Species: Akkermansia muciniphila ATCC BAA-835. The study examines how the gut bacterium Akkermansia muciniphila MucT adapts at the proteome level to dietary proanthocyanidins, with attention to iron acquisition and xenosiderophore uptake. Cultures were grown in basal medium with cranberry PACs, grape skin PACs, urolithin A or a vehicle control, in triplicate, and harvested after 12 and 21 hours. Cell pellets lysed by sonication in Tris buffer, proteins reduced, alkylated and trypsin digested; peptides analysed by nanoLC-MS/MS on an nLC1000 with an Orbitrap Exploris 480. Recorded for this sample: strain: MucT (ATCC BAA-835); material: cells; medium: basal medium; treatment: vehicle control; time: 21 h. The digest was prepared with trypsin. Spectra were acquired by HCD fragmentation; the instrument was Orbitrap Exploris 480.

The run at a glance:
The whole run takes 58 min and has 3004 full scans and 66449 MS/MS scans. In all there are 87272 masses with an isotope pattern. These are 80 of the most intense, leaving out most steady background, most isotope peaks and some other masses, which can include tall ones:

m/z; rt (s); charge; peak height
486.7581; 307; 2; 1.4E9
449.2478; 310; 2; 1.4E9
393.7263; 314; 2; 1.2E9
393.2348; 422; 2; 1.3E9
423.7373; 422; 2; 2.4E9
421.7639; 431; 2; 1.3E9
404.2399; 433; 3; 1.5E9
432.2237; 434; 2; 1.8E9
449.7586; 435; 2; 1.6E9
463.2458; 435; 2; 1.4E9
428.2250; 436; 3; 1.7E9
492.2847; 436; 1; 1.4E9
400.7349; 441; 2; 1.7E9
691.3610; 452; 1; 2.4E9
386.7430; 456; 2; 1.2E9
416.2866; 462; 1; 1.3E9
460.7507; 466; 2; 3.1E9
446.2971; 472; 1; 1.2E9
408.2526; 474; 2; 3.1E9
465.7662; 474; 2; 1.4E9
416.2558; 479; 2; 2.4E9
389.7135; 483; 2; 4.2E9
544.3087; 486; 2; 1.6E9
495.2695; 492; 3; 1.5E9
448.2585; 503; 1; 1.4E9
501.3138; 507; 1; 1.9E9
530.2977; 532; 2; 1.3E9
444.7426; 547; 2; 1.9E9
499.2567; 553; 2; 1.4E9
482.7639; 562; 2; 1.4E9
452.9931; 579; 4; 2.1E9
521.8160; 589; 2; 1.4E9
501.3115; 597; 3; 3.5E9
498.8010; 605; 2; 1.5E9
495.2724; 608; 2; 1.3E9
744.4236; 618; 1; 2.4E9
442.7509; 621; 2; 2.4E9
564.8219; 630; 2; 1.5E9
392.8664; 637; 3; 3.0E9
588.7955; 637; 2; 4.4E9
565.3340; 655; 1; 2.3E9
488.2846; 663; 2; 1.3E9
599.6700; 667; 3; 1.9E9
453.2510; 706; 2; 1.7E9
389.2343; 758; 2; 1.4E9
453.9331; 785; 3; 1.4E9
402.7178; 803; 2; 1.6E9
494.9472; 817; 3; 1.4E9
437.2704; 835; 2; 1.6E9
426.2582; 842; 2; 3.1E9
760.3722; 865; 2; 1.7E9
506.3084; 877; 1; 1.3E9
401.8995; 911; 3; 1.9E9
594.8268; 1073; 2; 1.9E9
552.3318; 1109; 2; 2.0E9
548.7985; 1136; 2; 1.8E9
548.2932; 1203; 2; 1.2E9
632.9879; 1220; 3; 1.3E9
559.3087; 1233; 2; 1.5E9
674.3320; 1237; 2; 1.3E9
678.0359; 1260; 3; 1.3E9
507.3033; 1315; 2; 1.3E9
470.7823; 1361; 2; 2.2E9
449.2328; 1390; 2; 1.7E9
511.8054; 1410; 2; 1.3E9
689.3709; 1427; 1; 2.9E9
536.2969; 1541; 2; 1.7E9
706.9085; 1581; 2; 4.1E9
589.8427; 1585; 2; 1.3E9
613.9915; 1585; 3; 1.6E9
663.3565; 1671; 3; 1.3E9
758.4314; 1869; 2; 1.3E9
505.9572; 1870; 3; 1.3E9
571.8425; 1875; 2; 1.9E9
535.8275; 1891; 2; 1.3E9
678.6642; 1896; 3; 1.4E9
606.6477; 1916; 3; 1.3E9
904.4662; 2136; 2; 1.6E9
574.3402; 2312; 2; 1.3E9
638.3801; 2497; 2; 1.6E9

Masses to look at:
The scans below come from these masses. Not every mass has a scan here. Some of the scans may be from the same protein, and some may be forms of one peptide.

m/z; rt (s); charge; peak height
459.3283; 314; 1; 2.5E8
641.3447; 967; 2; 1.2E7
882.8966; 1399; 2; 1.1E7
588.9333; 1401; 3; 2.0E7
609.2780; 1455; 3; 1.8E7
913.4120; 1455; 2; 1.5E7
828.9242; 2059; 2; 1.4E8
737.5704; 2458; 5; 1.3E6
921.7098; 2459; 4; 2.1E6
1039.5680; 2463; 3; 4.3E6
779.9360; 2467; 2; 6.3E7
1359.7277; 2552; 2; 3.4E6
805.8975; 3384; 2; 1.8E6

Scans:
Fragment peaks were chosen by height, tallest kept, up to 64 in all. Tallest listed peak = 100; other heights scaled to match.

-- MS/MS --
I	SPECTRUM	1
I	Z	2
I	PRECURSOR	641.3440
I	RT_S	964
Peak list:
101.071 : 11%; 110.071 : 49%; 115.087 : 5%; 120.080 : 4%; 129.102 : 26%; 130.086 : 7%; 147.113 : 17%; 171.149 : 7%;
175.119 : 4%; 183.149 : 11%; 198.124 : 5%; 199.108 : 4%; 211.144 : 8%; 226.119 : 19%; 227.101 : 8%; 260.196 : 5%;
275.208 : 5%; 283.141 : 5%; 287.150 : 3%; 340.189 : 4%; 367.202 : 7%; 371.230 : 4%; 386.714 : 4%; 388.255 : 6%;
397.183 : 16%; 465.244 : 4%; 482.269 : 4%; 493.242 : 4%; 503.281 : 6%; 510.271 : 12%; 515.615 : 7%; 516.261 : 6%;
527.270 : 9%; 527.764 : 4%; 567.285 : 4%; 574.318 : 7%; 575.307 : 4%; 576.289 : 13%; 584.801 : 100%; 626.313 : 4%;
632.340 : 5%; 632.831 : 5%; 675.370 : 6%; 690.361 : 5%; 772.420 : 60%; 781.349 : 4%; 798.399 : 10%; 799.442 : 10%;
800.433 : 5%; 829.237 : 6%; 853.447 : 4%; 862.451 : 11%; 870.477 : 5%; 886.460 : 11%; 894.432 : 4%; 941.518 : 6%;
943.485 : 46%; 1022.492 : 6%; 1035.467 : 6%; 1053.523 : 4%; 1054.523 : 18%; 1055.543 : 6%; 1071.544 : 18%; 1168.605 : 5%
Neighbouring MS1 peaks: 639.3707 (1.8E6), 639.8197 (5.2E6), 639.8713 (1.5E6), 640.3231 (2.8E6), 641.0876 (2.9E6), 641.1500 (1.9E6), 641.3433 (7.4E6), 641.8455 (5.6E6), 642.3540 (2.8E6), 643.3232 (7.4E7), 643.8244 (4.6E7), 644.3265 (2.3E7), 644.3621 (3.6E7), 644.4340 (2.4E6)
Annotation: y1 at 147.113; y2 at 260.196; y3 at 388.255; y4 at 503.281; y5 at 574.318; y6 at 675.370; y7 at 772.420; y7++ at 386.714; y8 at 886.460; y9 at 943.485; y10 at 1071.544; y11 at 1168.605; y11++ at 584.801; b2 at 211.144; b5 at 510.271; b9 at 894.432; b10 at 1022.492; y1-H2O at 129.102; y1-NH3 at 130.086; y3-NH3 at 371.230; y10-H2O at 1053.523; y10-NH3 at 1054.523; y10-H2O++ at 527.270; y10-NH3++ at 527.764; y11-NH3++ at 576.289; b5-NH3 at 493.242; b7-H2O at 690.361; a2 at 183.149; a5 at 482.269; parent-H2O++ at 632.340; parent-NH3++ at 632.831; int. PQ-CO at 198.124; int. PT at 199.108; int. PQ at 226.119; int. PQG at 283.141; int. PQGN at 397.183; int. PTADQL at 626.313; imm Q at 101.071
Candidate: LPQGNPTADQLK, very strong

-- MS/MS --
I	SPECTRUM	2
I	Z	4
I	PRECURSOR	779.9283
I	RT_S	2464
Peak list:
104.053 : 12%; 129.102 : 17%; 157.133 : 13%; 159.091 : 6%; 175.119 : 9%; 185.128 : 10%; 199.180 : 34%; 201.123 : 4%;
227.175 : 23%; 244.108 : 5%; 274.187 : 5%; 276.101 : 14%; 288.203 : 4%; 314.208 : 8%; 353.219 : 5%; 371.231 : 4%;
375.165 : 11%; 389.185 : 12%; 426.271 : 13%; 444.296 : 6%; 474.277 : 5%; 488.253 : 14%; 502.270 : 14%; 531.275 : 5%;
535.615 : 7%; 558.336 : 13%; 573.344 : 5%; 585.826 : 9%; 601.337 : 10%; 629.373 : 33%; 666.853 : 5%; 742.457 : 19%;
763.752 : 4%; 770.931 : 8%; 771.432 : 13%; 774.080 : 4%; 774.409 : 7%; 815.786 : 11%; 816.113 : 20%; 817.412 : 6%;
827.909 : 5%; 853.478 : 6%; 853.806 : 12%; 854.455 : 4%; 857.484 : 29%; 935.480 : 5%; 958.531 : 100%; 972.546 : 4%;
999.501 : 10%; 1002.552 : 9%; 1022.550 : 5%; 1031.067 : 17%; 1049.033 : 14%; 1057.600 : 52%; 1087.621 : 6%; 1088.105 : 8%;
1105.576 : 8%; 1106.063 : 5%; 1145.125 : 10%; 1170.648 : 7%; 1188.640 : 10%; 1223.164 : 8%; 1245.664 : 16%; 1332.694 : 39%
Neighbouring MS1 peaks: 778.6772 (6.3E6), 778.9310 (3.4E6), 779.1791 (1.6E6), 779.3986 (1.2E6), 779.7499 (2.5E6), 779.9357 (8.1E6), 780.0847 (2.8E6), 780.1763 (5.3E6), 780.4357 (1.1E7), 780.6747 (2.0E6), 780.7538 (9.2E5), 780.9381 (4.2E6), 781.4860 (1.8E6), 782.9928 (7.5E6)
Annotation: y1 at 175.119; y2 at 288.203; y8 at 972.546; y10 at 1170.648; y10++ at 585.826; y18++ at 1002.552; y19++ at 1031.067; y20++ at 1087.621; y21++ at 1145.125; y21+++ at 763.752; y23++ at 1223.164; y23+++ at 815.786; y24+++ at 853.478; b2 at 185.128; b20++ at 1022.550; a2 at 157.133; imm M at 104.053; imm W at 159.091; y24+++ M+1 at 853.806
Candidate: ALMGWLGVDLGPARLPQGNPTADQLKELR, strong
Likely co-fragmented peptide: LLSGMVTDIANGIVR [z=2] - b2 at 227.175; y2 at 274.187; b3 at 314.208; b4 at 371.231; y4 at 444.296; b5 at 502.270; y5 at 558.336; b6 at 601.337; y6 at 629.373; y7 at 742.457; b8 at 817.412; y8 at 857.484; y9 at 958.531; y10 at 1057.600; y11 at 1188.640; y12 at 1245.664; y13 at 1332.694

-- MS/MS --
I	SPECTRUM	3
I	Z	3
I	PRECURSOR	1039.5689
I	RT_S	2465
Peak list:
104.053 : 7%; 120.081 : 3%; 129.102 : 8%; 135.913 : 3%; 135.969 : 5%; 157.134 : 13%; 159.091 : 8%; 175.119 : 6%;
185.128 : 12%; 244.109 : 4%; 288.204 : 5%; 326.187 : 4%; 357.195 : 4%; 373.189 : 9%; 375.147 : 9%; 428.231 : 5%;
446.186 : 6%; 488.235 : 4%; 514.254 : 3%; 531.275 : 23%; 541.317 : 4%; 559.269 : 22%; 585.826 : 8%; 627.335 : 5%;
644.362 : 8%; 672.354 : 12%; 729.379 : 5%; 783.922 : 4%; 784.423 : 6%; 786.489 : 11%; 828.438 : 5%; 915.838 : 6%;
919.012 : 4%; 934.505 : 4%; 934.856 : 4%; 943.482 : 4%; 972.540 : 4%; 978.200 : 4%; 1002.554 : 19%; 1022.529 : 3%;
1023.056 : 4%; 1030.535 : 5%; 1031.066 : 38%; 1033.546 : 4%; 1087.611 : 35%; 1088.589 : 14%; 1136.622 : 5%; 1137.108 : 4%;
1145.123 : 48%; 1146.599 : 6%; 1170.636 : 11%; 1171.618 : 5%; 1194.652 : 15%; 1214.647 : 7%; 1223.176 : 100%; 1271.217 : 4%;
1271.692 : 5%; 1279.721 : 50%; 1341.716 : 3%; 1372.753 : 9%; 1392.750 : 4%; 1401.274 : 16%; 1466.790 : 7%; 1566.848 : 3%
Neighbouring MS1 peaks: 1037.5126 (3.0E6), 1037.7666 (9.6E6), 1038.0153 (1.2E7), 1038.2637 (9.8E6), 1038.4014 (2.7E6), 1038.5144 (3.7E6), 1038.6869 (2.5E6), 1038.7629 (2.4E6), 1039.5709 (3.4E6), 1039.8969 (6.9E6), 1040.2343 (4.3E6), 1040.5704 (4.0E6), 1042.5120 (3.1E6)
The same neutral mass as scan 2, in a different charge state and at about the same time. Recurring here: that scan's y8, y10, y10++, y18++, y19++, y20++, y21++ and y23++.
Annotation: y1 at 175.119; y2 at 288.204; y6 at 786.489; y8 at 972.540; y10 at 1170.636; y10++ at 585.826; y12 at 1341.716; y14 at 1566.848; y14++ at 783.922; y18++ at 1002.554; y19++ at 1031.066; y20++ at 1087.611; y21++ at 1145.123; y22++ at 1194.652; y23++ at 1223.176; y24++ at 1279.721; y25++ at 1372.753; y26++ at 1401.274; y26+++ at 934.505; y27++ at 1466.790; b2 at 185.128; b4 at 373.189; b5 at 559.269; b6 at 672.354; b7 at 729.379; b8 at 828.438; b9 at 943.482; b20++ at 1022.529; y21-NH3++ at 1136.622; y23-NH3++ at 1214.647; y24-NH3++ at 1271.217; y26-NH3++ at 1392.750; a2 at 157.134; a5 at 531.275; a6 at 644.362; parent-H2O+++ at 1033.546; int. GW at 244.109; int. GWL at 357.195; int. MGW at 375.147; int. LMGW at 488.235; imm M at 104.053; imm W at 159.091; y14++ M+1 at 784.423
Candidate: ALMGWLGVDLGPARLPQGNPTADQLKELR, strong

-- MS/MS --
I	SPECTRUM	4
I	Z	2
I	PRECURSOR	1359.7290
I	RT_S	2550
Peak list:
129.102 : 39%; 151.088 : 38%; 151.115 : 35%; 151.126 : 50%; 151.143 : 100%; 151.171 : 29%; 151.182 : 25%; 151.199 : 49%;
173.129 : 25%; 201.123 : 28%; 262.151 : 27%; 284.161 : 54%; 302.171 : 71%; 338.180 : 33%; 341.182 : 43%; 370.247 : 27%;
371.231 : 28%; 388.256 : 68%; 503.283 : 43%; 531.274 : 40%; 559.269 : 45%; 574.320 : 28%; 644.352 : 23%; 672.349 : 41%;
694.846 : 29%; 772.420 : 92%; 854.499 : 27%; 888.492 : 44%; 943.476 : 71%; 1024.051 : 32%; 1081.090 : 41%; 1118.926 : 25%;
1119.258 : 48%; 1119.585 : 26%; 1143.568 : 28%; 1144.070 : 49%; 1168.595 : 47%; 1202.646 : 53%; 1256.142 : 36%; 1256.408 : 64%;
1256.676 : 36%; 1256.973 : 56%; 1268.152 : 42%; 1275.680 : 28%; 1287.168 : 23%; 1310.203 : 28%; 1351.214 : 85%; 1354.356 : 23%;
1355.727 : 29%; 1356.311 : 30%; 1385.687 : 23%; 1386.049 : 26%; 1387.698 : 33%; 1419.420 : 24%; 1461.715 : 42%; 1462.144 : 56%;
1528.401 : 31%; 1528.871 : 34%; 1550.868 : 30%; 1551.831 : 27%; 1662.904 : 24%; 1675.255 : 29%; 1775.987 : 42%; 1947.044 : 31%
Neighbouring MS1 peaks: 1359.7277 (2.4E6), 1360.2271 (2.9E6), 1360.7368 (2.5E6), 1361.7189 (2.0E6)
Relative to scan 3, this peptide measures about 398.24 Da lighter. The peaks in common include scan 3's b5, b6 and b9. Shifted by that mass, divided by the ion's charge: scan 3's y6 to 388.256 (y3 here), y14 to 1168.595 (y11 here), y23++ to 1024.051 (y20++ here).
Annotation: y3 at 388.256; y4 at 503.283; y5 at 574.320; y7 at 772.420; y11 at 1168.595; y16 at 1662.904; y20++ at 1024.051; b5 at 559.269; b6 at 672.349; b9 at 943.476; b15 at 1550.868; b17 at 1775.987; b17++ at 888.492; b19 at 1947.044; y1-H2O at 129.102; y3-H2O at 370.247; y3-NH3 at 371.231; a5 at 531.274; parent-NH3++ at 1351.214
Candidate: ALMGWLGVDLGPARLPQGNPTADQLK, strong

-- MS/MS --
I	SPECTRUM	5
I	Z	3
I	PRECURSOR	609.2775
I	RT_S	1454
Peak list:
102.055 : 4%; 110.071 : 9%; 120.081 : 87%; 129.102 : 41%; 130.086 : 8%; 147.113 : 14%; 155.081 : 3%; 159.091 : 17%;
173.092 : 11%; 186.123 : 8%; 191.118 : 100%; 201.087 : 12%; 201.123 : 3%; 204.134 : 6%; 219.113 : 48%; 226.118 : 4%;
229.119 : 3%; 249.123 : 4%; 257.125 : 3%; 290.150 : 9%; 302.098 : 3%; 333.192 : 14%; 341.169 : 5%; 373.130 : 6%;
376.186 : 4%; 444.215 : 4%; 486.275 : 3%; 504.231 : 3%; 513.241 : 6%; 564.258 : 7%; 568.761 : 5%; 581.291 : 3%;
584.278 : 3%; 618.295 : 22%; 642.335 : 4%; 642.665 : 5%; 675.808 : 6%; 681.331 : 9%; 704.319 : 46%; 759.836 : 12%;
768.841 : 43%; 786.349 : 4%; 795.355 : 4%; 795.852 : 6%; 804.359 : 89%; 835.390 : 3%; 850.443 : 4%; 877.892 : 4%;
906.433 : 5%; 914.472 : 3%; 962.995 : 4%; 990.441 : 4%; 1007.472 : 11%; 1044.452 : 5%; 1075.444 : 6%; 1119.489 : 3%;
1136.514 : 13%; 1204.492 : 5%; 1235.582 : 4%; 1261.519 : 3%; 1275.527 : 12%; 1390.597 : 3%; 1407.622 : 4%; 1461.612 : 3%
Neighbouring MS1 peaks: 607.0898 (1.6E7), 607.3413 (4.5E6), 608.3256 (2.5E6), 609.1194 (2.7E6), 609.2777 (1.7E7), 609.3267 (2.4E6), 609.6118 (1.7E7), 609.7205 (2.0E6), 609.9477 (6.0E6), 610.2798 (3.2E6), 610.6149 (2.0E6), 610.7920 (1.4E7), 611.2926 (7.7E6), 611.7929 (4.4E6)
Annotation: y1 at 147.113; y2 at 333.192; y4 at 564.258; y6 at 835.390; y8 at 1007.472; y9 at 1136.514; y9++ at 568.761; y10 at 1235.582; y10++ at 618.295; y11++ at 675.808; y12 at 1407.622; y12++ at 704.319; y13++ at 768.841; y14++ at 804.359; y15++ at 877.892; b2 at 219.113; b3 at 290.150; y1-H2O at 129.102; y1-NH3 at 130.086; y8-NH3 at 990.441; y9-NH3 at 1119.489; y12-NH3 at 1390.597; y13-H2O++ at 759.836; y14-H2O++ at 795.355; y14-NH3++ at 795.852; a2 at 191.118; int. TA-H2O at 155.081; int. TA at 173.092; int. AE at 201.087; int. VE-CO at 201.123; int. VE at 229.119; int. EGD at 302.098; imm E at 102.055; imm F at 120.081; imm W at 159.091
Candidate: AFAEGDVETARDCQWK, very strong

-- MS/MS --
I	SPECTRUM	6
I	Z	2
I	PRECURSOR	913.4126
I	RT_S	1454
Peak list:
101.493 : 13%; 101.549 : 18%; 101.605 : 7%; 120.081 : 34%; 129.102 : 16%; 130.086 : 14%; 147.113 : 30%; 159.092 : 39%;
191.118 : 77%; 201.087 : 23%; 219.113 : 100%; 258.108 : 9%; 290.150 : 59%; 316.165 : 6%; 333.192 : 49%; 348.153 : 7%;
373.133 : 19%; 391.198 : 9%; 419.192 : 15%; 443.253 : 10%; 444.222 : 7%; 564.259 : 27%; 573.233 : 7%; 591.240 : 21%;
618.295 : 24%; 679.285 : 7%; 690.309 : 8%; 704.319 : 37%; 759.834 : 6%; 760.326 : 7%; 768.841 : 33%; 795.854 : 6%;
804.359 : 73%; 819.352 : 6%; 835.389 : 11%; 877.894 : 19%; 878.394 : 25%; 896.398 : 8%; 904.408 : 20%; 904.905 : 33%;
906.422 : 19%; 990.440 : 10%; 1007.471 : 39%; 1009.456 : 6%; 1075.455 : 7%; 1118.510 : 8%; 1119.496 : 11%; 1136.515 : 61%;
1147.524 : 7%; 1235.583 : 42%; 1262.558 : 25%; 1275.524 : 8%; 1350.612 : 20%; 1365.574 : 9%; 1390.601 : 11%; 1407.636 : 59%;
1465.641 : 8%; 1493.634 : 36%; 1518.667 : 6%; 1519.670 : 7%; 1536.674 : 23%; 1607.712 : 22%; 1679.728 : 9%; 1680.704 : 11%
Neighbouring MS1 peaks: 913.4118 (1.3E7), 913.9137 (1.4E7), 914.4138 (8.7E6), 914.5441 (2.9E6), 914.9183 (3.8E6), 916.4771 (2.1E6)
The same neutral mass as scan 5, at another charge and at about the same time. Recurring here: scan 5's y9, y10, y10++, y12, y12++, y13++, y14++ and y15++.
Annotation: y1 at 147.113; y2 at 333.192; y4 at 564.259; y5 at 679.285; y6 at 835.389; y7 at 906.422; y8 at 1007.471; y9 at 1136.515; y10 at 1235.583; y10++ at 618.295; y11 at 1350.612; y12 at 1407.636; y12++ at 704.319; y13 at 1536.674; y13++ at 768.841; y14 at 1607.712; y14++ at 804.359; y15++ at 877.894; b2 at 219.113; b3 at 290.150; b4 at 419.192; b6 at 591.240; b7 at 690.309; b8 at 819.352; b12 at 1262.558; b13 at 1365.574; b14 at 1493.634; y1-H2O at 129.102; y1-NH3 at 130.086; y2-NH3 at 316.165; y3-NH3 at 444.222; y8-NH3 at 990.440; y9-H2O at 1118.510; y9-NH3 at 1119.496; y12-NH3 at 1390.601; y13-H2O at 1518.667; y13-H2O++ at 759.834; y13-NH3++ at 760.326; b6-H2O at 573.233; a2 at 191.118; a4 at 391.198; a14 at 1465.641; parent-H2O++ at 904.408; parent-NH3++ at 904.905; int. AE at 201.087; int. AEG at 258.108; int. FAE at 348.153; int. AEGD at 373.133; imm F at 120.081; imm W at 159.092; y15++ M+1 at 878.394; y13-H2O M+1 at 1519.670
Candidate: AFAEGDVETARDCQWK, very strong

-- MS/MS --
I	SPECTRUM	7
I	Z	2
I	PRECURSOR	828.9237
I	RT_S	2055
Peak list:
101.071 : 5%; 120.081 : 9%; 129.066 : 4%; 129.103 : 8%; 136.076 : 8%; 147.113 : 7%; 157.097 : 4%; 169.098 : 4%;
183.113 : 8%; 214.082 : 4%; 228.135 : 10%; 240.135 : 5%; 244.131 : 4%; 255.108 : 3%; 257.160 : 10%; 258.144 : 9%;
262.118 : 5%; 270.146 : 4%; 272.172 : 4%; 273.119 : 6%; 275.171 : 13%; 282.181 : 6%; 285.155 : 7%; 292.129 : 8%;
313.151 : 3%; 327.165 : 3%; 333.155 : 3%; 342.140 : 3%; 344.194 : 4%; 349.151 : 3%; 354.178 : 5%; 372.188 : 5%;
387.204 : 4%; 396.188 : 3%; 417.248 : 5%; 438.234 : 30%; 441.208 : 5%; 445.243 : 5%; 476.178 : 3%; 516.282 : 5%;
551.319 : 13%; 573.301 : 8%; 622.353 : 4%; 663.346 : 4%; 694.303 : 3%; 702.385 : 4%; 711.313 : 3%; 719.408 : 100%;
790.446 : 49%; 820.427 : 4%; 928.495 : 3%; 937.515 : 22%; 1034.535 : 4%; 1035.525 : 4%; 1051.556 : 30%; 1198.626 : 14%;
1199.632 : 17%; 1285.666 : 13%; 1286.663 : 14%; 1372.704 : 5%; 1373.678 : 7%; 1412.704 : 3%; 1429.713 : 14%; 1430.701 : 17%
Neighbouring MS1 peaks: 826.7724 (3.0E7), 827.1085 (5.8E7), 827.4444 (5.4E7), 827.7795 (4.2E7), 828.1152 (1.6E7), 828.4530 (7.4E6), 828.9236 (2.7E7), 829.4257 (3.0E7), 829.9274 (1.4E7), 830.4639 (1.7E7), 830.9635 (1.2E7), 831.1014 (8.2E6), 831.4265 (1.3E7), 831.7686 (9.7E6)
Annotation: y1 at 147.113; y2 at 275.171; y3 at 438.234; y4 at 551.319; y5 at 622.353; y6 at 719.408; y7 at 790.446; y8 at 937.515; y9 at 1051.556; y10 at 1198.626; y11 at 1285.666; y12 at 1372.704; y13 at 1429.713; b2 at 129.066; b3 at 228.135; b4 at 285.155; b5 at 372.188; y1-H2O at 129.103; y2-H2O at 257.160; y2-NH3 at 258.144; y6-NH3 at 702.385; y9-NH3 at 1034.535; b5-H2O at 354.178; b6-H2O at 441.208; a2 at 101.071; a5 at 344.194; int. VG at 157.097; int. AP at 169.098; int. APA at 240.135; int. VGS at 244.131; int. FN at 262.118; int. PAL at 282.181; int. YQ at 292.129; int. NFA at 333.155; int. SFN at 349.151; int. FAPA at 387.204; int. PALY at 445.243; int. PALYQ at 573.301; imm F at 120.081; imm Y at 136.076; y10 M+1 at 1199.632; y11 M+1 at 1286.663
Candidate: GAVGSSFNFAPALYQK, very strong

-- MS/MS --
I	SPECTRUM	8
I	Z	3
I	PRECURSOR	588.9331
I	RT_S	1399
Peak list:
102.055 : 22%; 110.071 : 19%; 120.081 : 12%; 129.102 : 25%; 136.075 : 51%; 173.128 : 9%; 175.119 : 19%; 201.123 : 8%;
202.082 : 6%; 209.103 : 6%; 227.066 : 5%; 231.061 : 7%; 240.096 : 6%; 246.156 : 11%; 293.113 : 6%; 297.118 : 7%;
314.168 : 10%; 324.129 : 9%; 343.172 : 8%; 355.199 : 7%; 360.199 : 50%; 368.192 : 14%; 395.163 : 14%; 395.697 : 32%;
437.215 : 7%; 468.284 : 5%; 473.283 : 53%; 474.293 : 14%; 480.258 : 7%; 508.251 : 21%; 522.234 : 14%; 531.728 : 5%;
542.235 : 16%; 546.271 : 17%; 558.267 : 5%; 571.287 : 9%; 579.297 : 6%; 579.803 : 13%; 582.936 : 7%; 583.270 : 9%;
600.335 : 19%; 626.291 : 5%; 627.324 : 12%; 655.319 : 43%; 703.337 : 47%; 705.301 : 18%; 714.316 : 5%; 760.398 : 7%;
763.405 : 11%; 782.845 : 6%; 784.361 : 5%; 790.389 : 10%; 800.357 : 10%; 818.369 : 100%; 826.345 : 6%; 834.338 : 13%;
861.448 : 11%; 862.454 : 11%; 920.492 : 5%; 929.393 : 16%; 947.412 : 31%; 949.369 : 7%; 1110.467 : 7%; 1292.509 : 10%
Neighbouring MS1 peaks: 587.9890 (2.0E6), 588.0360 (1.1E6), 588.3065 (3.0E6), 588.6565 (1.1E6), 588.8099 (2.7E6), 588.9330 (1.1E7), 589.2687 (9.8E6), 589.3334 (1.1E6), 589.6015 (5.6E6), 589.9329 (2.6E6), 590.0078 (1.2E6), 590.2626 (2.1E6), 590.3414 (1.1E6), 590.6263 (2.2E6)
Annotation: y1 at 175.119; y2 at 246.156; y3 at 360.199; y4 at 473.283; y6 at 703.337; y9 at 1110.467; y14++ at 826.345; b4 at 437.215; b5 at 508.251; b6 at 655.319; b9++ at 531.728; b11 at 1292.509; y3-NH3 at 343.172; y5-NH3 at 571.287; y8-H2O at 929.393; a5 at 480.258; a6 at 627.324; int. HA at 209.103; int. DD at 231.061; int. YE at 293.113; int. GEH at 324.129; imm E at 102.055; imm H at 110.071; imm F at 120.081; imm Y at 136.075
Candidate: IGEHAFYEDDDLNAR, very strong

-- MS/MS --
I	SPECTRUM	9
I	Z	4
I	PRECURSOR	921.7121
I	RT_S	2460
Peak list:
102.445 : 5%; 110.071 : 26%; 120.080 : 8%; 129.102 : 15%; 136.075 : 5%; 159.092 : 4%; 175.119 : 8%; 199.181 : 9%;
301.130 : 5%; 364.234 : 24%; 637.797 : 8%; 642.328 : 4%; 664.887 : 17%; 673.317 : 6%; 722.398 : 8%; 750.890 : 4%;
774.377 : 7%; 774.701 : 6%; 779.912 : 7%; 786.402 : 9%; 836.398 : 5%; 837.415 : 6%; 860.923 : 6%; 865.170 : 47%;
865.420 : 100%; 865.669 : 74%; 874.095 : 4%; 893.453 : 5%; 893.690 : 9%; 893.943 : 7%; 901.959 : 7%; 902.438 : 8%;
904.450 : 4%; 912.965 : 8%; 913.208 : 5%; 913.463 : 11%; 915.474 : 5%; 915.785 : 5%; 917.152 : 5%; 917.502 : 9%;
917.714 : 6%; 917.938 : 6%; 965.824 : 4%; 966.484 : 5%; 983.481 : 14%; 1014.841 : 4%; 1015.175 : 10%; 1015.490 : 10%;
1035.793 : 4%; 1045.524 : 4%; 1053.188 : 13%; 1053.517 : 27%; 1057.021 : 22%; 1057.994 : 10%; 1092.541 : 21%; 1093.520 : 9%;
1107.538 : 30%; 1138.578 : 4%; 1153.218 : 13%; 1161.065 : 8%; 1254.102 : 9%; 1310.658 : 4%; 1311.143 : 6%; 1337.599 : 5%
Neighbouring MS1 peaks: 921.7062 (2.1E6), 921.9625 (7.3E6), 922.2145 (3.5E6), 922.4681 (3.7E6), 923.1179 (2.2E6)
Annotation: y1 at 175.119; y12++ at 664.887; y13++ at 722.398; y14++ at 779.912; y15++ at 837.415; y16++ at 901.959; y17++ at 983.481; y18++ at 1057.021; y19++ at 1092.541; y20++ at 1161.065; y20+++ at 774.377; y22++ at 1254.102; y22+++ at 836.398; y23++ at 1310.658; y23+++ at 874.095; y25+++ at 965.824; y26+++ at 1014.841; y27+++ at 1053.188; y28+++ at 1107.538; y29+++ at 1153.218; y29++++ at 865.170; b3 at 364.234; b5 at 642.328; b12++ at 750.890; b13++ at 786.402; a2 at 199.181; imm H at 110.071; imm F at 120.080; imm Y at 136.075; y29++++ M+1 at 865.420; y29++++ M+2 at 865.669; y26+++ M+1 at 1015.175; y27+++ M+1 at 1053.517
Candidate: LIHYDFFKIGEHAFYEDDDLNARVLSTVAER, very strong

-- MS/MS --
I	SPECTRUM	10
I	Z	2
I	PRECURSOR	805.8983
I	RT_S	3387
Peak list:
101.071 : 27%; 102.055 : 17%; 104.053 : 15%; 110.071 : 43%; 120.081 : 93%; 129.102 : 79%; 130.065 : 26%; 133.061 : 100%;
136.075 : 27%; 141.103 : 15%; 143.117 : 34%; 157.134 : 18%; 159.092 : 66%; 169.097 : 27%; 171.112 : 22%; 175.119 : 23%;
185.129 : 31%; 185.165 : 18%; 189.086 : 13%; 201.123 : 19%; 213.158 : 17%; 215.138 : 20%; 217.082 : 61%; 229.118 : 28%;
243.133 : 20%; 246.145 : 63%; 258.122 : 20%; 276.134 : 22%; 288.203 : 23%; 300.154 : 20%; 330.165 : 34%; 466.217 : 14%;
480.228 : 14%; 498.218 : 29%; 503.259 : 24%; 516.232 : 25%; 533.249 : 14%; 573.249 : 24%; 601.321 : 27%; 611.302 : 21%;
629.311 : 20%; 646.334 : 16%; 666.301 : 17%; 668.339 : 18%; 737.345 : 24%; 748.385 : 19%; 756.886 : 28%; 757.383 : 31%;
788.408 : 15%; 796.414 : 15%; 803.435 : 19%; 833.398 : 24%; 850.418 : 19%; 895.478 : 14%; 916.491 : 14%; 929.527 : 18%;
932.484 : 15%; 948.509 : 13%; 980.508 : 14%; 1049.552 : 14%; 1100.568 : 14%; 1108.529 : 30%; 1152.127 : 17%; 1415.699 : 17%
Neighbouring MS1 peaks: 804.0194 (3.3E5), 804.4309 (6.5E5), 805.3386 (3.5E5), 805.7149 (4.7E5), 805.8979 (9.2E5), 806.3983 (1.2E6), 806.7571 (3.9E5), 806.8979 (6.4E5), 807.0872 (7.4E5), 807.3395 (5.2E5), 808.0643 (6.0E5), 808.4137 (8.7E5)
Annotation: y1 at 133.061; y2 at 246.145; y4 at 503.259; b2 at 217.082; b3 at 330.165; b5 at 516.232; b6 at 629.311; b8 at 833.398; b10 at 1108.529; y2-NH3 at 229.118; y3-NH3 at 300.154; b5-H2O at 498.218; b6-H2O at 611.302; a2 at 189.086; a6 at 601.321; int. FQWA at 533.249; imm Q at 101.071; imm E at 102.055; imm F at 120.081; imm W at 159.092
Candidate: SELEGIGFFQWALN, very strong

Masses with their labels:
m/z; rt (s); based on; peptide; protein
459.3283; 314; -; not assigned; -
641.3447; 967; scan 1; LPQGNPTADQLK; Dihydrodipicolinate synthetase (B2UNP3)
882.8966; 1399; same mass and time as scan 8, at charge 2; IGEHAFYEDDDLNAR; Glycoside hydrolase family 57 (B2UN71)
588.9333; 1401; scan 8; IGEHAFYEDDDLNAR; Glycoside hydrolase family 57 (B2UN71)
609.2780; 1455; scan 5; AFAEGDVETARDCQWK; Dihydrodipicolinate synthetase (B2UNP3)
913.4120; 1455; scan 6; AFAEGDVETARDCQWK; Dihydrodipicolinate synthetase (B2UNP3)
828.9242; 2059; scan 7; GAVGSSFNFAPALYQK; Dihydrodipicolinate synthetase (B2UNP3)
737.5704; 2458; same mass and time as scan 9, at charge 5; LIHYDFFKIGEHAFYEDDDLNARVLSTVAER; Glycoside hydrolase family 57 (B2UN71)
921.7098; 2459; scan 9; LIHYDFFKIGEHAFYEDDDLNARVLSTVAER; Glycoside hydrolase family 57 (B2UN71)
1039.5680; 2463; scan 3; ALMGWLGVDLGPARLPQGNPTADQLKELR; Dihydrodipicolinate synthetase (B2UNP3)
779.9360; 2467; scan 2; ALMGWLGVDLGPARLPQGNPTADQLKELR; Dihydrodipicolinate synthetase (B2UNP3)
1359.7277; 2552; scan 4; ALMGWLGVDLGPARLPQGNPTADQLK; Dihydrodipicolinate synthetase (B2UNP3)
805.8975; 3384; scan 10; SELEGIGFFQWALN; Dihydrodipicolinate synthetase (B2UNP3)

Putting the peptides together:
- Scans 1, 2, 3, 4, 5, 6, 7 and 10: 6 peptides of Dihydrodipicolinate synthetase (Amuc_1946, B2UNP3). These scans cover residues 210-225, 229-244 and 263-305 of its 305 residues.
- Scans 8 and 9: 2 peptides of Glycoside hydrolase family 57 (Amuc_1868, B2UN71). These scans cover residues 16-46 of its 395 residues.